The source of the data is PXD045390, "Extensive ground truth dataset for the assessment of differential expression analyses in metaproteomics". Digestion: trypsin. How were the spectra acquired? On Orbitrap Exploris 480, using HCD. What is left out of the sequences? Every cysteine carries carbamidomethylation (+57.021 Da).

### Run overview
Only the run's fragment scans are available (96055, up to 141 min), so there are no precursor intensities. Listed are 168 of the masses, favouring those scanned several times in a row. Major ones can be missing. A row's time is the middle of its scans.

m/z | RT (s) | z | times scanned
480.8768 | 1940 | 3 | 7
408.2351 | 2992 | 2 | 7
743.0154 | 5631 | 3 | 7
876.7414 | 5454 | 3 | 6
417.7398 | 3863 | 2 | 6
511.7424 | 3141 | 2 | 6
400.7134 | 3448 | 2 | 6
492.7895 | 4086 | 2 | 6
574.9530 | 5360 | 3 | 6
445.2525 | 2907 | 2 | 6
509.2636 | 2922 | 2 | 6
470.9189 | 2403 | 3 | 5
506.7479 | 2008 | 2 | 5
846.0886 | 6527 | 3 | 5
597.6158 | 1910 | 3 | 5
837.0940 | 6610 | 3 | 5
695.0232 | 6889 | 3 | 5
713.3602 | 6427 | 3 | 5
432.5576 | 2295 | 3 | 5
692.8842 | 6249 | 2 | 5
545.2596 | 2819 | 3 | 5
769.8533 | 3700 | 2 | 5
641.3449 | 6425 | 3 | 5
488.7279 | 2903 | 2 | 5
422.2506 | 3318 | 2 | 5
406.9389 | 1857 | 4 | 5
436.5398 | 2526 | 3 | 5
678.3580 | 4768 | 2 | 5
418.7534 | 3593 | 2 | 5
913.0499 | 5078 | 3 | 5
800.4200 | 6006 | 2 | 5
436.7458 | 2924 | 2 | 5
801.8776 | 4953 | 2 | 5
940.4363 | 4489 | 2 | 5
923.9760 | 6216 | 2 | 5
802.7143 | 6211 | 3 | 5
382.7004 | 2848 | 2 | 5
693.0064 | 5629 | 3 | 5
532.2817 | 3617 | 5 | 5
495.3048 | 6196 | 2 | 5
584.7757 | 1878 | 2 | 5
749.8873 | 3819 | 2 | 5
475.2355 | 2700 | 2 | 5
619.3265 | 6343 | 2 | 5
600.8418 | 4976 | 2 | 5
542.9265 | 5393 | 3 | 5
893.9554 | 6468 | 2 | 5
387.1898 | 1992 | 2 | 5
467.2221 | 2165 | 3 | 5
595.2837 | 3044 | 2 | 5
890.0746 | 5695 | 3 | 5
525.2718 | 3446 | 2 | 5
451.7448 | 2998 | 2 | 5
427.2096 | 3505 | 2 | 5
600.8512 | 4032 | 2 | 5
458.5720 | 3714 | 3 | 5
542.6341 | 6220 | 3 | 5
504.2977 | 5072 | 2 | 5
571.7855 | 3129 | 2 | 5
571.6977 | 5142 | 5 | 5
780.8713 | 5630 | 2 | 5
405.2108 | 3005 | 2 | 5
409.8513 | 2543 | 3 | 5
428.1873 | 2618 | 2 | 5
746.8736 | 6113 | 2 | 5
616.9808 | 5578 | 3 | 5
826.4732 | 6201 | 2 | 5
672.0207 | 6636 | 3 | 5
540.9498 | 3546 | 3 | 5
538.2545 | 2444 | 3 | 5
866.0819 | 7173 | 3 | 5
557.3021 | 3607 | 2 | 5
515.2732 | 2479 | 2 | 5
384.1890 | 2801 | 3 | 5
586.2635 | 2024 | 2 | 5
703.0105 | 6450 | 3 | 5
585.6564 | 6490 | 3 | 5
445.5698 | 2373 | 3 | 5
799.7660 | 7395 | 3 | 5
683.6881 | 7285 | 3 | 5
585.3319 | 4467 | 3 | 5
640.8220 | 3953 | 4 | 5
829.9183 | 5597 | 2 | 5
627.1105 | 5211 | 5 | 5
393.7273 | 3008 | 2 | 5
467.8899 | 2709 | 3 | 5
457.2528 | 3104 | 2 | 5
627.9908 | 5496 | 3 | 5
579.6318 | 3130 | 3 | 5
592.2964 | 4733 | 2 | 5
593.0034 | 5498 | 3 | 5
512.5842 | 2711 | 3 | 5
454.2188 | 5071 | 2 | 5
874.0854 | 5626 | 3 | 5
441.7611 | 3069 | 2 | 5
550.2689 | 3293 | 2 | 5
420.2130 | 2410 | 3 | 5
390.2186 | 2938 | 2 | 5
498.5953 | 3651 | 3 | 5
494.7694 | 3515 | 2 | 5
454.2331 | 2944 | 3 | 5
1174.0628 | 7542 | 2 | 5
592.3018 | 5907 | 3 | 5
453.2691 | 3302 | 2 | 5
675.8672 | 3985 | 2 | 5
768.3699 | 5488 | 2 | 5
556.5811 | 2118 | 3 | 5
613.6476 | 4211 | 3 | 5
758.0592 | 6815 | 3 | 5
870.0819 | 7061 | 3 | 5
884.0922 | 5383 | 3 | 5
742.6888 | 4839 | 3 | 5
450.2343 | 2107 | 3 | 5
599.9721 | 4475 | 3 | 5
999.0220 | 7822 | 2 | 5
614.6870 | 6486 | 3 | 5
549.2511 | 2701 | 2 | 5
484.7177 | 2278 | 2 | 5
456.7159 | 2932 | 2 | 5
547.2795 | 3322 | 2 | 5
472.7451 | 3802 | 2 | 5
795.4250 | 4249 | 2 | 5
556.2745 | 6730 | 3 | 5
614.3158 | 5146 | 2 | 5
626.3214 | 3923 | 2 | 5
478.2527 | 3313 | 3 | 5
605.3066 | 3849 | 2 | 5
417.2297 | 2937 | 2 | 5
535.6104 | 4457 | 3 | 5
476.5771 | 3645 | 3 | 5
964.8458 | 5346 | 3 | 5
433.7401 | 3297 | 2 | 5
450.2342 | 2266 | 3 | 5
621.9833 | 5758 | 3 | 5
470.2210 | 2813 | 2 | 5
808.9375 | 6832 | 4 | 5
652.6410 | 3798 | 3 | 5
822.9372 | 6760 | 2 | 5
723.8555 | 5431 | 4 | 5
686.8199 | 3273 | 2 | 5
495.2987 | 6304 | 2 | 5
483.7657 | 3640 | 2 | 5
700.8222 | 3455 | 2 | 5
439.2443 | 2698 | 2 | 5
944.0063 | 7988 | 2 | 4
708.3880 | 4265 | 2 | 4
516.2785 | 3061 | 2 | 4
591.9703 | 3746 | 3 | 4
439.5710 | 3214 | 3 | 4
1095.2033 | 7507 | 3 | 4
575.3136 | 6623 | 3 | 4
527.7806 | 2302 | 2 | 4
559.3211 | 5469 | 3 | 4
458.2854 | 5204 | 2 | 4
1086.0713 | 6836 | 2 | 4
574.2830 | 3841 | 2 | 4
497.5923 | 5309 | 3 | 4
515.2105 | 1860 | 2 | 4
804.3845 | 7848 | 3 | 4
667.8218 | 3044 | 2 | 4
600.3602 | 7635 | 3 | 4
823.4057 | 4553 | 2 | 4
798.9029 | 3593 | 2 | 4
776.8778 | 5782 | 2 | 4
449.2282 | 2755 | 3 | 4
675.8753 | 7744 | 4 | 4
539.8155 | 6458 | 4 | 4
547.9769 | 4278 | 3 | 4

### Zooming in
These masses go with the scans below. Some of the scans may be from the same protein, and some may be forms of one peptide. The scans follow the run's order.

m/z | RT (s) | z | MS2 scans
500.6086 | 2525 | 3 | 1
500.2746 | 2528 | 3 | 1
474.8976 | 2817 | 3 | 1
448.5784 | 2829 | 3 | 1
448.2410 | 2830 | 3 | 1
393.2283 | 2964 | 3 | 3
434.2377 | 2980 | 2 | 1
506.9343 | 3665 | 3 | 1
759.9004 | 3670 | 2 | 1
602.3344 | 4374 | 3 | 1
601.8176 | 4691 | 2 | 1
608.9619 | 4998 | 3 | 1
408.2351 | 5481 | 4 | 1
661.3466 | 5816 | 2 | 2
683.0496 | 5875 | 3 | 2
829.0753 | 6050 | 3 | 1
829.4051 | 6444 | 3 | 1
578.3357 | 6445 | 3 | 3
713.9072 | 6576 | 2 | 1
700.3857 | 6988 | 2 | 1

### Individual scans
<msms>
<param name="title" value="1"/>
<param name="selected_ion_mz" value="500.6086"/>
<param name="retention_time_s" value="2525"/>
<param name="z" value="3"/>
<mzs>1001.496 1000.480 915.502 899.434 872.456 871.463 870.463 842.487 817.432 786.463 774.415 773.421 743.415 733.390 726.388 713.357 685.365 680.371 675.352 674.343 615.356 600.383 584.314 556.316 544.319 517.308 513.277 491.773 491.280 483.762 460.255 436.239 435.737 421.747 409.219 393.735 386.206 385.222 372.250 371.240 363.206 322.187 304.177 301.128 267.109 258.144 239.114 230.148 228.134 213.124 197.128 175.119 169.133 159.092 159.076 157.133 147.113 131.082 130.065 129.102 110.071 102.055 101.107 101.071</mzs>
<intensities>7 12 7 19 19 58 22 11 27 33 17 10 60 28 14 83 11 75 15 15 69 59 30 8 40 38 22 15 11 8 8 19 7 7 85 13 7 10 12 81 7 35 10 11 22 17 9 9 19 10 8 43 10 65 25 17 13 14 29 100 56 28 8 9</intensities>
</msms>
Peptide: RVEQAEWTKPVR with an M+1 precursor
ID confidence: 99%
Annotated peaks: y1 175.119 | y3 371.240 | y5 600.383 | y6 786.463 | y6++ 393.735 | y7 915.502 | b3 385.222 | b4 513.277 | b5 584.314 | b6 713.357 | b7 899.434 | b8 1000.480 | a5 556.316 | a6 685.365 | immonium Q 101.071 | immonium K 101.107 | immonium E 102.055 | immonium W 159.092

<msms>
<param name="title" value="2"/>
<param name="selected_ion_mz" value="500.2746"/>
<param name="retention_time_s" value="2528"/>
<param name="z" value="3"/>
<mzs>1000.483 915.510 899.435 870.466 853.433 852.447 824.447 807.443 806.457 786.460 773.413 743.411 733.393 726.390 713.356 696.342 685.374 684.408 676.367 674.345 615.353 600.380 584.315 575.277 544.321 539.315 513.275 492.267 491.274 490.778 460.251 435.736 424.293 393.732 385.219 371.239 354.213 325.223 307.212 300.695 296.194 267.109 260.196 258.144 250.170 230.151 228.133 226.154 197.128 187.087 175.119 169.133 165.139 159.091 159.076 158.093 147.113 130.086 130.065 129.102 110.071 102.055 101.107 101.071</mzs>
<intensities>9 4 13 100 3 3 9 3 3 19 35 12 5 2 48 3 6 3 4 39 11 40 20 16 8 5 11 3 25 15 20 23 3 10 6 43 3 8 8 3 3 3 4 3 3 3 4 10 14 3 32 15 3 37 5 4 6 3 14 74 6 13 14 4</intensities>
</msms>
Peptide: RVEQAEWTKPVR
ID confidence: 99%
Annotated peaks: y1 175.119 | y3 371.239 | y4++ 250.170 | y5 600.380 | y5++ 300.695 | y6 786.460 | y6++ 393.732 | y7 915.510 | b3 385.219 | b4 513.275 | b5 584.315 | b6 713.356 | b7 899.435 | b8 1000.483 | y1-NH3 158.093 | y3-NH3 354.213 | KPV internal 325.223 | immonium Q 101.071 | immonium K 101.107 | immonium E 102.055 | immonium W 159.091
Further peaks fit a co-eluting peptide: SAVQAGQALR, 2+, precursor 500.78. Ions: b2 159.076 | b3 258.144 | y5 544.321 | y6 615.353 | y7 743.411

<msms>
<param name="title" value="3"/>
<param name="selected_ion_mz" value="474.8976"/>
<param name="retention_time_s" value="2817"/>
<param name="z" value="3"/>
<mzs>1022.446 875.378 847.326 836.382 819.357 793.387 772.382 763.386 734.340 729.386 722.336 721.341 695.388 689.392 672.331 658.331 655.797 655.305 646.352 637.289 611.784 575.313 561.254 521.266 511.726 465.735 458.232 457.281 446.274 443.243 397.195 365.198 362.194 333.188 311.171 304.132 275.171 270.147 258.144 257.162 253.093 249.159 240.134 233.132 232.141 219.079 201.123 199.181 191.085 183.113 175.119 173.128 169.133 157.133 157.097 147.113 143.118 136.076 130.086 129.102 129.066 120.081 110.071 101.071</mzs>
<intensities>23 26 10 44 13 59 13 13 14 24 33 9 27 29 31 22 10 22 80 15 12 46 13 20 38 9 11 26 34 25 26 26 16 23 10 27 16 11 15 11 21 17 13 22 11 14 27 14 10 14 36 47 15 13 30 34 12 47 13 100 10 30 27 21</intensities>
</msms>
Peptide: ISTVFGCHTSASR
ID confidence: 99%
Annotated peaks: y1 175.119 | y3 333.188 | y5 521.266 | y6 658.331 | y8 875.378 | y9 1022.446 | y9++ 511.726 | y11++ 611.784 | y12++ 655.305 | b2 201.123 | b2-H2O 183.113 | a2 173.128 | immonium H 110.071 | immonium F 120.081

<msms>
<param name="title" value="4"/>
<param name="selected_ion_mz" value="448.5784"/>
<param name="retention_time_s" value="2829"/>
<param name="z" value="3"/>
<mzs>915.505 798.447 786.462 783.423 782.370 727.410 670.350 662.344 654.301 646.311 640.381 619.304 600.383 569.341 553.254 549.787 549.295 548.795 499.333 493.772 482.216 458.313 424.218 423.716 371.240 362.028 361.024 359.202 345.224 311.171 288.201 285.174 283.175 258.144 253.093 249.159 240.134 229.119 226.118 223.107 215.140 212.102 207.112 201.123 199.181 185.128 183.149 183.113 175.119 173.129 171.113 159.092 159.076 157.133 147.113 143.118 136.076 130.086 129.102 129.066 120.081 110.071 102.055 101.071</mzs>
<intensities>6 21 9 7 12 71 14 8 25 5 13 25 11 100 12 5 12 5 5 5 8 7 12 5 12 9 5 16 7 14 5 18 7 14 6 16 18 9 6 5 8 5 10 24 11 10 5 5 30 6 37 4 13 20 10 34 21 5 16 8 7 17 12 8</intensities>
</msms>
Peptide: VEQAEWTKPVR with an M+1 precursor
ID confidence: 90%
Annotated peaks: y1 175.119 | y3 371.240 | y4 499.333 | y5 600.383 | y6 786.462 | y7 915.505 | y8++ 493.772 | b2 229.119 | y9-H2O++ 548.795 | y9-NH3++ 549.295 | a2 201.123 | immonium Q 101.071 | immonium E 102.055 | immonium W 159.092

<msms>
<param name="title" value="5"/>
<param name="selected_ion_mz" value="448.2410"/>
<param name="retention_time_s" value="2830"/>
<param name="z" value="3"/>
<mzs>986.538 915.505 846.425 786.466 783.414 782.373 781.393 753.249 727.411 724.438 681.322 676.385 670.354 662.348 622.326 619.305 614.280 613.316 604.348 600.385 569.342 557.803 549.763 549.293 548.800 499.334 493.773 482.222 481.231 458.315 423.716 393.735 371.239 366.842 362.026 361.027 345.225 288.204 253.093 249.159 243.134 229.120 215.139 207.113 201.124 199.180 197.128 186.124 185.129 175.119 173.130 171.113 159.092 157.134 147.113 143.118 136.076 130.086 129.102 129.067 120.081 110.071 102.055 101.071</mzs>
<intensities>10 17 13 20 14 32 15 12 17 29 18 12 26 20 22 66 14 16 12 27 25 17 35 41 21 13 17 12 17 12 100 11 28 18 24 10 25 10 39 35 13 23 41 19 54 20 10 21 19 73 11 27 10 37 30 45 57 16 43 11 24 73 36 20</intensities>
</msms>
Against scan 2, this peptide measures about 156.10 Da lighter. Recurring here: that scan's y1, y3, y5, y6, y6++ and y7. Moved by the same mass: scan 2's b3 to 229.120 (b2 here).
Peptide: VEQAEWTKPVR
ID confidence: 99%
Annotated peaks: y1 175.119 | y3 371.239 | y3++ 186.124 | y4 499.334 | y5 600.385 | y6 786.466 | y6++ 393.735 | y7 915.505 | y8 986.538 | y8++ 493.773 | y9++ 557.803 | y10++ 622.326 | b2 229.120 | y9-H2O++ 548.800 | y9-NH3++ 549.293 | y10-H2O++ 613.316 | a2 201.124 | immonium Q 101.071 | immonium E 102.055 | immonium W 159.092

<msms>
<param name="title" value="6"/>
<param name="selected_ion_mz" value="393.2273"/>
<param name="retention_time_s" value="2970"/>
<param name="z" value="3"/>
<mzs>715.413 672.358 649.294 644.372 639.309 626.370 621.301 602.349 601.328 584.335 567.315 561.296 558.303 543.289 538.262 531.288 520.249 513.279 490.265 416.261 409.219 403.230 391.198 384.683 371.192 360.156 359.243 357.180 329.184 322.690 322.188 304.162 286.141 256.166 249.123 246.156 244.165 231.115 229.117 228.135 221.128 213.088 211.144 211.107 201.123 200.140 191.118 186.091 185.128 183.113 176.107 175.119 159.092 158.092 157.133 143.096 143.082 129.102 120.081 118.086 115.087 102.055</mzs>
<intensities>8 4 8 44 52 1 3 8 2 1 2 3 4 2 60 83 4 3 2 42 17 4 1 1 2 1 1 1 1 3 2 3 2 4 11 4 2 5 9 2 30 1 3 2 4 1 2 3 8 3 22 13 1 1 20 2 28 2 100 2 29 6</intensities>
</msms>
Peptide: no peptide assigned

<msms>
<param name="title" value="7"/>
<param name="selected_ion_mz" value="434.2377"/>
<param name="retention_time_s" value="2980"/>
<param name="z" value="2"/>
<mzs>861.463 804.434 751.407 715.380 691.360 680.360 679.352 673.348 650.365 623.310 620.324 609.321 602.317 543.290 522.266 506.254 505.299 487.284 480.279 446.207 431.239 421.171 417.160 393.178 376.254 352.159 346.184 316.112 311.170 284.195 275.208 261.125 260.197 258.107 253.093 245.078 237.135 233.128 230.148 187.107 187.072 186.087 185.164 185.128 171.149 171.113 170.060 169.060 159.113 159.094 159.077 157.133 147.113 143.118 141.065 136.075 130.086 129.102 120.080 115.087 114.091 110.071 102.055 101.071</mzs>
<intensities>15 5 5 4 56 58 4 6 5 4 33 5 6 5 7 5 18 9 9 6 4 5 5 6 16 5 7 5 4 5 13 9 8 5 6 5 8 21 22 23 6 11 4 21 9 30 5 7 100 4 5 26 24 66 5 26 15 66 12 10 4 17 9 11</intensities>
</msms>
Peptide: SVAEGYLK with an M+1 precursor
ID confidence: 85%
Annotated peaks: y1 147.113 | y2 260.197 | y4 480.279 | y5 609.321 | y6 680.360 | b2 187.107 | y1-H2O 129.102 | y1-NH3 130.086 | a2 159.113 | a3 230.148 | AEG internal 258.107 | AEGY internal 421.171 | immonium E 102.055 | immonium Y 136.075
Further peaks fit a co-eluting peptide: IAVVHDKTPYGQGLADETKK, 5+, precursor 434.84. Ions: b2 185.128 | y2 275.208 | b3 284.195 | y3 376.254 | y4 505.299 | y5 620.324 | y6 691.360 | y8 861.463

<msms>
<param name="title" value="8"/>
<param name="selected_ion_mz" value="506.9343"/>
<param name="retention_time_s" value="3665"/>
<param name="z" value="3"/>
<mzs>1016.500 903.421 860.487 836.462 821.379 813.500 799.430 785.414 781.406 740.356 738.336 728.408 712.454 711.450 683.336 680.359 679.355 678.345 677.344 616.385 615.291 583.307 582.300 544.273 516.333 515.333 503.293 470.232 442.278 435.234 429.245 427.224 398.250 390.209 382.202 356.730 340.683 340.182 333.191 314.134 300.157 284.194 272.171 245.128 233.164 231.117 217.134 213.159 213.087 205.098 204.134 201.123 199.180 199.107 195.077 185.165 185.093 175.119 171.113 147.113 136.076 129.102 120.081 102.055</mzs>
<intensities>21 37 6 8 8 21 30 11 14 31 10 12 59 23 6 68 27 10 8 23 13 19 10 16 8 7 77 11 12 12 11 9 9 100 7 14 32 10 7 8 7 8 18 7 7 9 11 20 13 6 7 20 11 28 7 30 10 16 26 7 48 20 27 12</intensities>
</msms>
Peptide: SGKPSPEGYLLGASR
ID confidence: 99%
Annotated peaks: y1 175.119 | y3 333.191 | y4 390.209 | y5 503.293 | y8 836.462 | b7 683.336 | b8 740.356 | b9 903.421 | b10 1016.500 | y2-NH3 245.128 | y13-NH3++ 679.355 | LLG internal 284.194 | SPE internal 314.134 | immonium E 102.055 | immonium Y 136.076

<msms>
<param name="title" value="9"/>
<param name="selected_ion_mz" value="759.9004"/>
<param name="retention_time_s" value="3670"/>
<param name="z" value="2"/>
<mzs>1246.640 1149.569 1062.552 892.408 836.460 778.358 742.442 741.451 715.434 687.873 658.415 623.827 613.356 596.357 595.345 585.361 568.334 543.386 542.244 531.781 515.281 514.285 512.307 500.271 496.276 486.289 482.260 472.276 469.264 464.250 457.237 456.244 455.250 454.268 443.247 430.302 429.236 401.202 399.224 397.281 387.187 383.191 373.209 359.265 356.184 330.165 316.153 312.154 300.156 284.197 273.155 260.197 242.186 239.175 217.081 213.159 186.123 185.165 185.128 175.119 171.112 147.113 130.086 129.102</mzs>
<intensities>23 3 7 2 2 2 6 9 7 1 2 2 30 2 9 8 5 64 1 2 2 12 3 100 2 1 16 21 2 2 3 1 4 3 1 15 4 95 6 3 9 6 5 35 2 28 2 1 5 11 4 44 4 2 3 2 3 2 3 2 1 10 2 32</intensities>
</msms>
Peptide: SGKPSPEGYLLGASR
ID confidence: 90%
Annotated peaks: y1 175.119 | y8 836.460 | y10 1062.552 | y10++ 531.781 | y11 1149.569 | y12 1246.640 | y12++ 623.827 | y13++ 687.873 | b3 273.155 | b5 457.237

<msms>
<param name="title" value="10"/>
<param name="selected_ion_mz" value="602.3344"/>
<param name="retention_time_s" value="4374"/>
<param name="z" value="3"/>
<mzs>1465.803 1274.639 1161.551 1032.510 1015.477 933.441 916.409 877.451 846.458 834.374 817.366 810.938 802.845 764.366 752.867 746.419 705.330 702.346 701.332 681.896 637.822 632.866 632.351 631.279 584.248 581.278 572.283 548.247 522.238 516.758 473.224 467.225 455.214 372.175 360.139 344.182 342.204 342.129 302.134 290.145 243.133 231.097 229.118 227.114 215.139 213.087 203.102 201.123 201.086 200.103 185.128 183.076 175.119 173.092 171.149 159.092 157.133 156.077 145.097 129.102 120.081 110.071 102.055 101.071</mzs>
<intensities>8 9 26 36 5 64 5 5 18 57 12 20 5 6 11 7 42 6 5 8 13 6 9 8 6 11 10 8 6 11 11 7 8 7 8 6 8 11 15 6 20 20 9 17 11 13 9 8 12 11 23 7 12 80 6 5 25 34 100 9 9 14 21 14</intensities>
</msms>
Peptide: IAEEVNASTRPVVLVAH
ID confidence: 90%
Annotated peaks: y1 156.077 | y2 227.114 | y13++ 681.896 | y14++ 746.419 | y15++ 810.938 | y16++ 846.458 | b2 185.128 | a2 157.133 | immonium E 102.055 | immonium H 110.071

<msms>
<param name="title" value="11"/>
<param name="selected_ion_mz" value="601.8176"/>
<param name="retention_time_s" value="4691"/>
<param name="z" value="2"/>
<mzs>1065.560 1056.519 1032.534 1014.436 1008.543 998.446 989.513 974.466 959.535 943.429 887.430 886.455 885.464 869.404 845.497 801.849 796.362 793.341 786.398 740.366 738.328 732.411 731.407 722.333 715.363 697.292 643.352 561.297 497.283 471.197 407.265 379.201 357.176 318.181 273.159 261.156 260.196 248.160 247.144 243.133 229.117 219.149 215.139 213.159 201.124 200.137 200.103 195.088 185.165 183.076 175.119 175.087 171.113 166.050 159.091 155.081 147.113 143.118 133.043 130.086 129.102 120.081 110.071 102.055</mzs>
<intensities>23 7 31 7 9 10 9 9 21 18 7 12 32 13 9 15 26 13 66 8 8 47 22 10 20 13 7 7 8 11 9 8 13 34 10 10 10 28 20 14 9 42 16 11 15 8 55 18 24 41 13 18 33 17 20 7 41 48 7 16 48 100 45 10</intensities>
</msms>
Peptide: HGFEPEVFLK
ID confidence: 90%
Annotated peaks: y1 147.113 | y2 260.196 | y3 407.265 | y8 1008.543 | y9 1065.560 | b2 195.088 | b4 471.197 | b6 697.292 | b7 796.362 | b8 943.429 | b9 1056.519 | y1-H2O 129.102 | y1-NH3 130.086 | immonium E 102.055 | immonium H 110.071 | immonium F 120.081
Further peaks fit a co-eluting peptide: AVFVADPIENK, 2+, precursor 601.82. Ions: b2 171.113 | y2 261.156 | b3 318.181 | y6 715.363 | y7 786.398 | y8 885.464 | y9 1032.534

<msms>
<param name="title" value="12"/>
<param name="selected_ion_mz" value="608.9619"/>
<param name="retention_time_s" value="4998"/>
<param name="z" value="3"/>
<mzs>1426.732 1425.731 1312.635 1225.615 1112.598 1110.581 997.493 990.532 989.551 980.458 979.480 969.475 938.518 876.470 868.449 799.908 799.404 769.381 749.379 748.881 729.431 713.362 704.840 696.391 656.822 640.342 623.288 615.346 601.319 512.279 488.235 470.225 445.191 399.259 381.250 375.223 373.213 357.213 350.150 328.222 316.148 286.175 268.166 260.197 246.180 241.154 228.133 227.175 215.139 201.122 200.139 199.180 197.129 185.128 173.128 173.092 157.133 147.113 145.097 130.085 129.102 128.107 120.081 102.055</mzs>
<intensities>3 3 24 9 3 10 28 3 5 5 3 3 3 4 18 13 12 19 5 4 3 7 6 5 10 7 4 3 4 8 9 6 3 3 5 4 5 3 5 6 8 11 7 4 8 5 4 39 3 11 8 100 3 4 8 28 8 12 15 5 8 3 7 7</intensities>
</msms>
Peptide: VTTDPDNLHCWLTPR
ID confidence: 65%
Alternatives: TAEEPQDVRATDDLHK (prob. 10%)
More than one sequence is compatible with the scan.
Annotated peaks (top candidate): y3 373.213 | y7 969.475 | y11++ 704.840 | b2 201.122 | b9-H2O++ 488.235 | a2 173.128
Further peaks fit a co-eluting peptide: LLTAISDIEVEQHEVK, 3+, precursor 608.66. Ions: y1 147.113 | b2 227.175 | y2 246.180 | b3 328.222 | y3 375.223 | b4 399.259 | y4 512.279 | y5 640.342 | y6 769.381 | y7 868.449 | y8 997.493 | y9 1110.581 | y11 1312.635 | y12 1425.731

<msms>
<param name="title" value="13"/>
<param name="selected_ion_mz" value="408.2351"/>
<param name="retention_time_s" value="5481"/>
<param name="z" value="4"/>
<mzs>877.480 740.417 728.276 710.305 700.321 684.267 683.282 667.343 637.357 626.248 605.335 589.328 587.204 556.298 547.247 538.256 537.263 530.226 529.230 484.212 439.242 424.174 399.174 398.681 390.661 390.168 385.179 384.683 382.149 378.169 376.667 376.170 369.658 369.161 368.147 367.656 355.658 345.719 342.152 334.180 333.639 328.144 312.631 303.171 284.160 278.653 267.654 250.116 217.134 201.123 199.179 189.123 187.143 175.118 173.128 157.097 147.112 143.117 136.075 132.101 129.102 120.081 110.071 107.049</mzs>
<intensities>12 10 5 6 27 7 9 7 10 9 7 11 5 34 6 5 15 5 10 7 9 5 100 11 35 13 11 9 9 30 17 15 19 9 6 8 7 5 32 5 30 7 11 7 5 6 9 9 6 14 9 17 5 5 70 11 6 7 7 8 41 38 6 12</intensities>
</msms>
Peptide: SLGVPSVIHAIPHFR
ID confidence: 80%
Annotated peaks: y1 175.118 | y4 556.298 | y4++ 278.653 | y6 740.417 | y7 877.480 | y7++ 439.242 | y11++ 637.357 | b2 201.123 | a2 173.128 | VPS internal 284.160 | PSVIHA internal 605.335 | immonium H 110.071 | immonium F 120.081

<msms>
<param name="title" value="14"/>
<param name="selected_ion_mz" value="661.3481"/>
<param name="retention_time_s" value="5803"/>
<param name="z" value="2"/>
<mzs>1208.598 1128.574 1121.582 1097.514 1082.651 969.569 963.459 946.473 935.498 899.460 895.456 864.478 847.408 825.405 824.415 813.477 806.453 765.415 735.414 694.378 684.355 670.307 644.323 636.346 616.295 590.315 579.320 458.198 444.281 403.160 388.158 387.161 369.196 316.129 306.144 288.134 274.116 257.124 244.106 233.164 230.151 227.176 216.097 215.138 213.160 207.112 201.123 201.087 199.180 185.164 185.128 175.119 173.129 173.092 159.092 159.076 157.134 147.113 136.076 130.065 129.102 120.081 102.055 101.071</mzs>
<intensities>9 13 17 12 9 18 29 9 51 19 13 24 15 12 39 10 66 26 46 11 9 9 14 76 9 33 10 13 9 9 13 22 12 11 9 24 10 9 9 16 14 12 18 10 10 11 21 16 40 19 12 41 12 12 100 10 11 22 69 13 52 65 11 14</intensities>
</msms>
Peptide: LSWEAVGYQLR
ID confidence: 99%
Annotated peaks: y1 175.119 | y4 579.320 | y5 636.346 | y6 735.414 | y7 806.453 | y8 935.498 | y9 1121.582 | y10 1208.598 | b2 201.123 | b3-H2O 369.196 | a2 173.129 | SWE internal 403.160 | immonium Q 101.071 | immonium E 102.055 | immonium Y 136.076 | immonium W 159.092
Further peaks fit a co-eluting peptide: NTESALASLDSAYASADVAK, 3+, precursor 661.99. Ions: y1 147.113 | b2 216.097 | y6 590.315 | b6 616.295 | y8 824.415 | y9 895.456 | y11 1097.514

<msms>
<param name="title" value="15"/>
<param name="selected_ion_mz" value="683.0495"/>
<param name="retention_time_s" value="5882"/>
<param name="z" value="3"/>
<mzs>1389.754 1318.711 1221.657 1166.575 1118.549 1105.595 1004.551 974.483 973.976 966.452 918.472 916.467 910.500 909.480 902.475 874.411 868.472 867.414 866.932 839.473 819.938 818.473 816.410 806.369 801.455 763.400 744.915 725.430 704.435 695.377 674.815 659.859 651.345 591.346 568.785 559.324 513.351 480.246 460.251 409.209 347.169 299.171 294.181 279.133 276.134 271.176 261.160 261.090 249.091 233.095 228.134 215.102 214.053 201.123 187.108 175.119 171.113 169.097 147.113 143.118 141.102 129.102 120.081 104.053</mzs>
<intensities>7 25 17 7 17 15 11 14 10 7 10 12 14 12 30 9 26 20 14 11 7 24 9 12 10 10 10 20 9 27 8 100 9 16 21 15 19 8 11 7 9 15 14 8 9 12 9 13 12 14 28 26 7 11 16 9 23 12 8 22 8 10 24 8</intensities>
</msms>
Peptide: VAGAFLVAPPDVANPDIRPK
ID confidence: 50%
Alternatives: VAGAFLVAPPDVANPDLRPK (prob. 50%)
These differ only by I and L, which have the same mass.
Annotated peaks (top candidate): y1 147.113 | y4 513.351 | y6 725.430 | y7 839.473 | y11 1221.657 | y12 1318.711 | y12++ 659.859 | y13 1389.754 | y13++ 695.377 | y14++ 744.915 | y15++ 801.455 | b2 171.113 | b3 228.134 | b4 299.171 | b6 559.324 | y1-H2O 129.102 | y12-NH3++ 651.345 | a2 143.118 | a4 271.176 | AP-CO internal 141.102 | AP internal 169.097 | DV-CO internal 187.108 | DV internal 215.102 | FL internal 261.160 | GAF internal 276.134 | AGAF internal 347.169 | PPDV internal 409.209 | PPDVA internal 480.246 | immonium F 120.081

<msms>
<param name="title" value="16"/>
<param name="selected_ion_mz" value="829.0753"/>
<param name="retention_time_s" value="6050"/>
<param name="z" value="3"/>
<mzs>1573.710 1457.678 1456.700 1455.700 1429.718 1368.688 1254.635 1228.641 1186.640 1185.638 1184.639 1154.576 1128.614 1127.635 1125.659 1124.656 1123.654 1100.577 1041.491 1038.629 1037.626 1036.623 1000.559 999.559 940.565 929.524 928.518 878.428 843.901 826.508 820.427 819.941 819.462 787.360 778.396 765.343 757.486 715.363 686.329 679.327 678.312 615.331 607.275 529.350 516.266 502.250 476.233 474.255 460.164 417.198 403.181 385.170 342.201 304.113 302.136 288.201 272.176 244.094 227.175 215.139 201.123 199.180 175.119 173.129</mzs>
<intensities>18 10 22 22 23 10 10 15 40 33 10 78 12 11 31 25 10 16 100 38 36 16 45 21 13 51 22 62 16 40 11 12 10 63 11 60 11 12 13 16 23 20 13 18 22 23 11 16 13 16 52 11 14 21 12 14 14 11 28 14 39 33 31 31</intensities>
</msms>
Peptide: ASDADILIIPGYTNSGPSHWQSR
ID confidence: 90%
Annotated peaks: y1 175.119 | y9 1041.491 | y14 1573.710 | y14++ 787.360 | y15++ 843.901 | b5 460.164 | b7 686.329
Further peaks fit a co-eluting peptide: VTSDVLYLSAMEEAK, 2+, precursor 828.41. Ions: b2 201.123 | b4 403.181 | y4 476.233 | b5 502.250 | y5 607.275 | b6 615.331 | y6 678.312 | y7 765.343 | b7 778.396 | y8 878.428 | y10 1154.576 | y13 1455.700

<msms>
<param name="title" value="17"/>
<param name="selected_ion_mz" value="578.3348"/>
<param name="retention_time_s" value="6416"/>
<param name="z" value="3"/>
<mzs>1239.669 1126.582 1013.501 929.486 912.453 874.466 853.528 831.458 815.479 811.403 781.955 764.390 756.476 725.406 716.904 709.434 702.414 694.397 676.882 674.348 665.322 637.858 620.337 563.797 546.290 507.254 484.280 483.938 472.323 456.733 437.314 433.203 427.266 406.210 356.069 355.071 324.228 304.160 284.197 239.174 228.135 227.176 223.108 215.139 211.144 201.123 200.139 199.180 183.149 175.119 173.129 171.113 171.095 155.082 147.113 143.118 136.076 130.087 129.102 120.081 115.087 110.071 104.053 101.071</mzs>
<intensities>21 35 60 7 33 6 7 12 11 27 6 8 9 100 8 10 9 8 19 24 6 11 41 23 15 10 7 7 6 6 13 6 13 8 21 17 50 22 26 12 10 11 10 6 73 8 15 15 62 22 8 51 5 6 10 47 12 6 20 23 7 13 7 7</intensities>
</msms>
Peptide: GLIPLLLTTHQLEER
ID confidence: 99%
Annotated peaks: y1 175.119 | y2 304.160 | y3 433.203 | y4 546.290 | y5 674.348 | y6 811.403 | y6++ 406.210 | y7 912.453 | y7++ 456.733 | y8 1013.501 | y8++ 507.254 | y9 1126.582 | y9++ 563.797 | y10 1239.669 | y10++ 620.337 | y11++ 676.882 | y12++ 725.406 | y12+++ 483.938 | y13++ 781.955 | b2 171.113 | b3 284.197 | a2 143.118 | IP-CO internal 183.149 | LI-CO internal 199.180 | IP internal 211.144 | LT internal 215.139 | LI internal 227.176 | LIP internal 324.228 | LIPL internal 437.314 | immonium Q 101.071 | immonium H 110.071

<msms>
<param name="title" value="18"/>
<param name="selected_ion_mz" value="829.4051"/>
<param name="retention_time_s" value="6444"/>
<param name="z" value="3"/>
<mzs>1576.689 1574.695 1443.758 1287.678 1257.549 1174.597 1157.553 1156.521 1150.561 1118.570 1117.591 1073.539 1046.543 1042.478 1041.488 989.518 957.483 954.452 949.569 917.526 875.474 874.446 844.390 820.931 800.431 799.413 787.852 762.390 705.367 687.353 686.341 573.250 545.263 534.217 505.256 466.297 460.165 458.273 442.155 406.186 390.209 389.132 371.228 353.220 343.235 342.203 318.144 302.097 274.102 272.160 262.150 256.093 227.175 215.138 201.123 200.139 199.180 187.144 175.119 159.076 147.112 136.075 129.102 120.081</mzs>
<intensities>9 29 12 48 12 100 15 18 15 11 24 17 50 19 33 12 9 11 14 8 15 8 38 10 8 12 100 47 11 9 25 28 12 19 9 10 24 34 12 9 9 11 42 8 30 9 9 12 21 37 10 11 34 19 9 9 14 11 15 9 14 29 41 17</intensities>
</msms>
Against scan 16, the neutral mass is about 0.99 Da heavier. Recurring here: scan 16's b5, b7, y1 and y9. Moved by the same mass, divided by the ion's charge: scan 16's y14 to 1574.695, y14++ to 787.852, y15++ to 844.390.
Peptide: ASDADILIIPGYTN(+0.98)SGPSHWQSR
ID confidence: 98%
Annotated peaks: y1 175.119 | y2 262.150 | y3 390.209 | y8 954.452 | y9 1041.488 | y10 1156.521 | y11 1257.549 | y14 1574.695 | y14++ 787.852 | y15++ 844.390 | y17++ 957.483 | b2 159.076 | b3 274.102 | b5 460.165 | b6 573.250 | b7 686.341 | b8 799.413 | b3-H2O 256.093 | b5-H2O 442.155 | DAD internal 302.097 | PGY internal 318.144 | DIL internal 342.203 | SDAD internal 389.132 | PGYTN(+0.98) internal 534.217 | immonium Y 136.075

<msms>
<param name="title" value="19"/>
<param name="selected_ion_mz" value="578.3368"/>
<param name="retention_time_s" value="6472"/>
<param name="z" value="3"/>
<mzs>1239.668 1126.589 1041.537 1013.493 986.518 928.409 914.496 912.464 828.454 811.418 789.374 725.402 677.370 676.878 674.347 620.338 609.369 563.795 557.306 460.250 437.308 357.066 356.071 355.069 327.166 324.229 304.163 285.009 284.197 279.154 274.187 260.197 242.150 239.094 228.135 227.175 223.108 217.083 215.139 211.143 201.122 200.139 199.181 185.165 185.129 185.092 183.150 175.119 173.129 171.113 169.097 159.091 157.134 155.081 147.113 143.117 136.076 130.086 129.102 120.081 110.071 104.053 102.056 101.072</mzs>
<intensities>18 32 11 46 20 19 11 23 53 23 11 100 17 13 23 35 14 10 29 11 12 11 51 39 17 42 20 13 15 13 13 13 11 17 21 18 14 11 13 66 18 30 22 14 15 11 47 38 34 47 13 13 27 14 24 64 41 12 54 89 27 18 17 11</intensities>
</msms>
The same precursor as scan 17. Recurring here: scan 17's y7, y8, y9, y9++, y10, y10++, y11++ and y12++.
Peptide: GLIPLLLTTHQLEER
ID confidence: 99%
Annotated peaks: y1 175.119 | y2 304.163 | y5 674.347 | y6 811.418 | y7 912.464 | y8 1013.493 | y9 1126.589 | y9++ 563.795 | y10 1239.668 | y10++ 620.338 | y11++ 676.878 | y12++ 725.402 | b2 171.113 | b3 284.197 | a2 143.117 | LIP internal 324.229 | immonium Q 101.072 | immonium E 102.056 | immonium H 110.071

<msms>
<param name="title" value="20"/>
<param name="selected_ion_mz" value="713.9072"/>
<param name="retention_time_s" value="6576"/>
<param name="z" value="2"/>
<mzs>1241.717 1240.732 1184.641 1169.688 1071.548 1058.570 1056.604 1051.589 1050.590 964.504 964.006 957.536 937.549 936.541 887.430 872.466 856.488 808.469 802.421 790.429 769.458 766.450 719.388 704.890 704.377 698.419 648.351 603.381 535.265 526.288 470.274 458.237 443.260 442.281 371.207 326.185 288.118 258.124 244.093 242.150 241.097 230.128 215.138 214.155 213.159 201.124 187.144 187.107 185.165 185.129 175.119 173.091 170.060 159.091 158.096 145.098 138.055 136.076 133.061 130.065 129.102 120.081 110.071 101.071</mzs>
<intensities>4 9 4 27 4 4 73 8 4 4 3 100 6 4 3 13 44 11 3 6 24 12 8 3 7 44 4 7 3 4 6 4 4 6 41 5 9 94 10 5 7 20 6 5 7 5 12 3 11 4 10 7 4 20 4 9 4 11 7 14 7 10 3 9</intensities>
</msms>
Peptide: WAIVTSAPIELAR
ID confidence: 99%
Annotated peaks: y1 175.119 | y6 698.419 | y7 769.458 | y8 856.488 | y9 957.536 | y10 1056.604 | y11 1169.688 | y12 1240.732 | b2 258.124 | b3 371.207 | b4 470.274 | a2 230.128 | a4 442.281 | AI internal 185.129 | IV-CO internal 185.165 | VT internal 201.124 | IV internal 213.159 | immonium W 159.091
Further peaks fit a co-eluting peptide: TADVADNLSAQNGLYTTLIR, 3+, precursor 712.70. Ions: b2 173.091 | b3 288.118 | y5 603.381 | y6 766.450 | y9 1050.590

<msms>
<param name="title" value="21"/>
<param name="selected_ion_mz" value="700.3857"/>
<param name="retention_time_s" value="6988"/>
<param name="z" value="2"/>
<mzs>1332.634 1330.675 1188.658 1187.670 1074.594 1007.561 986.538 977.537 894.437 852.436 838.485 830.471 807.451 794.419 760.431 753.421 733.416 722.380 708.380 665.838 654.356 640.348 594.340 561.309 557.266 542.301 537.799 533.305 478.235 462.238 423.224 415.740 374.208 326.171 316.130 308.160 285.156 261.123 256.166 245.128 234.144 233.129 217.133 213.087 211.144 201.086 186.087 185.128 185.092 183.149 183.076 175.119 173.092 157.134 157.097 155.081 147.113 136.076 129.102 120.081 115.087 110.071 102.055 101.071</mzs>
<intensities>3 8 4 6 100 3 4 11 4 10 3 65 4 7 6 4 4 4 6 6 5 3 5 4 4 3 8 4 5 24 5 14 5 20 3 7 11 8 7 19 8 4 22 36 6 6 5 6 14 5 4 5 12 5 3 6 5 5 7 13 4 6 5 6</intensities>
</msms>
Peptide: DPLPFPSITVASR
ID confidence: 99%
Annotated peaks: y1 175.119 | y5 533.305 | y7 733.416 | y8 830.471 | y8++ 415.740 | y9 977.537 | y10 1074.594 | y10++ 537.799 | y11 1187.670 | y11++ 594.340 | b2 213.087 | b3 326.171 | b4 423.224 | b3-H2O 308.160 | a2 185.092 | PL-CO internal 183.149 | PL internal 211.144 | PF-CO internal 217.133 | PF internal 245.128 | immonium F 120.081

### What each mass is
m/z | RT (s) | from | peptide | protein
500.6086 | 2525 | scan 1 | RVEQAEWTKPVR with an M+1 precursor | Serine hydrolase family protein (Q1MG31)
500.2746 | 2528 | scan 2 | RVEQAEWTKPVR | Serine hydrolase family protein (Q1MG31)
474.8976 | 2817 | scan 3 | ISTVFGCHTSASR | Substrate-binding component of ABC transporter (Q1M419)
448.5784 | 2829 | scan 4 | VEQAEWTKPVR with an M+1 precursor | Serine hydrolase family protein (Q1MG31)
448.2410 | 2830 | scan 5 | VEQAEWTKPVR | Serine hydrolase family protein (Q1MG31)
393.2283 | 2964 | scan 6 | no label | -
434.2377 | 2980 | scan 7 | SVAEGYLK with an M+1 precursor | qatX2
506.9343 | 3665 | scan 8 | SGKPSPEGYLLGASR | (DL)-glycerol-3-phosphatase (Q1MIR5)
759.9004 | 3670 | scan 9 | SGKPSPEGYLLGASR | (DL)-glycerol-3-phosphatase (Q1MIR5)
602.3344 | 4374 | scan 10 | IAEEVNASTRPVVLVAH | Serine hydrolase family protein (Q1MG31)
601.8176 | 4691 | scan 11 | HGFEPEVFLK | (DL)-glycerol-3-phosphatase (Q1MIR5)
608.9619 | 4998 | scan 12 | VTTDPDNLHCWLTPR (uncertain) | Substrate-binding component of ABC transporter (Q1M419), if the peptide is right
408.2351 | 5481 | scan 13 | SLGVPSVIHAIPHFR (uncertain) | Serine hydrolase family protein (Q1MG31), if the peptide is right
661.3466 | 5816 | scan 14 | LSWEAVGYQLR | Hemerythrin-like domain-containing protein (Q1M8J2)
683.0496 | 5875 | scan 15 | VAGAFLVAPPDVANPDIRPK (I or L uncertain) | Serine hydrolase family protein (Q1MG31)
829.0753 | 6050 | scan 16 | ASDADILIIPGYTNSGPSHWQSR | Serine hydrolase family protein (Q1MG31)
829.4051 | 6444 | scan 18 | ASDADILIIPGYTN(+0.98)SGPSHWQSR | Serine hydrolase family protein (Q1MG31)
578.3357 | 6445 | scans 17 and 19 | GLIPLLLTTHQLEER | Hemerythrin-like domain-containing protein (Q1M8J2)
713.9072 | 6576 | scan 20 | WAIVTSAPIELAR | (DL)-glycerol-3-phosphatase (Q1MIR5)
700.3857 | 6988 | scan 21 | DPLPFPSITVASR | Serine hydrolase family protein (Q1MG31)

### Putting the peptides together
- Scans 1, 2, 4, 5, 10, 15, 16, 18 and 21: 6 peptides of Serine hydrolase family protein (RL2604, Q1MG31, Rhizobium johnstonii). These scans cover residues 3-25, 35-46, 53-69, 87-106 and 117-129 of its 184 residues. Scan 13 may belong here too.
- Scans 8, 9, 11 and 20: 3 peptides of (DL)-glycerol-3-phosphatase (RL1650, Q1MIR5, Rhizobium johnstonii). These scans cover residues 41-50, 107-119 and 141-155 of its 222 residues.
- Scans 14, 17 and 19: 2 peptides of Hemerythrin-like domain-containing protein (pRL90022, Q1M8J2, Rhizobium johnstonii). These scans cover residues 48-62 and 112-122 of its 164 residues.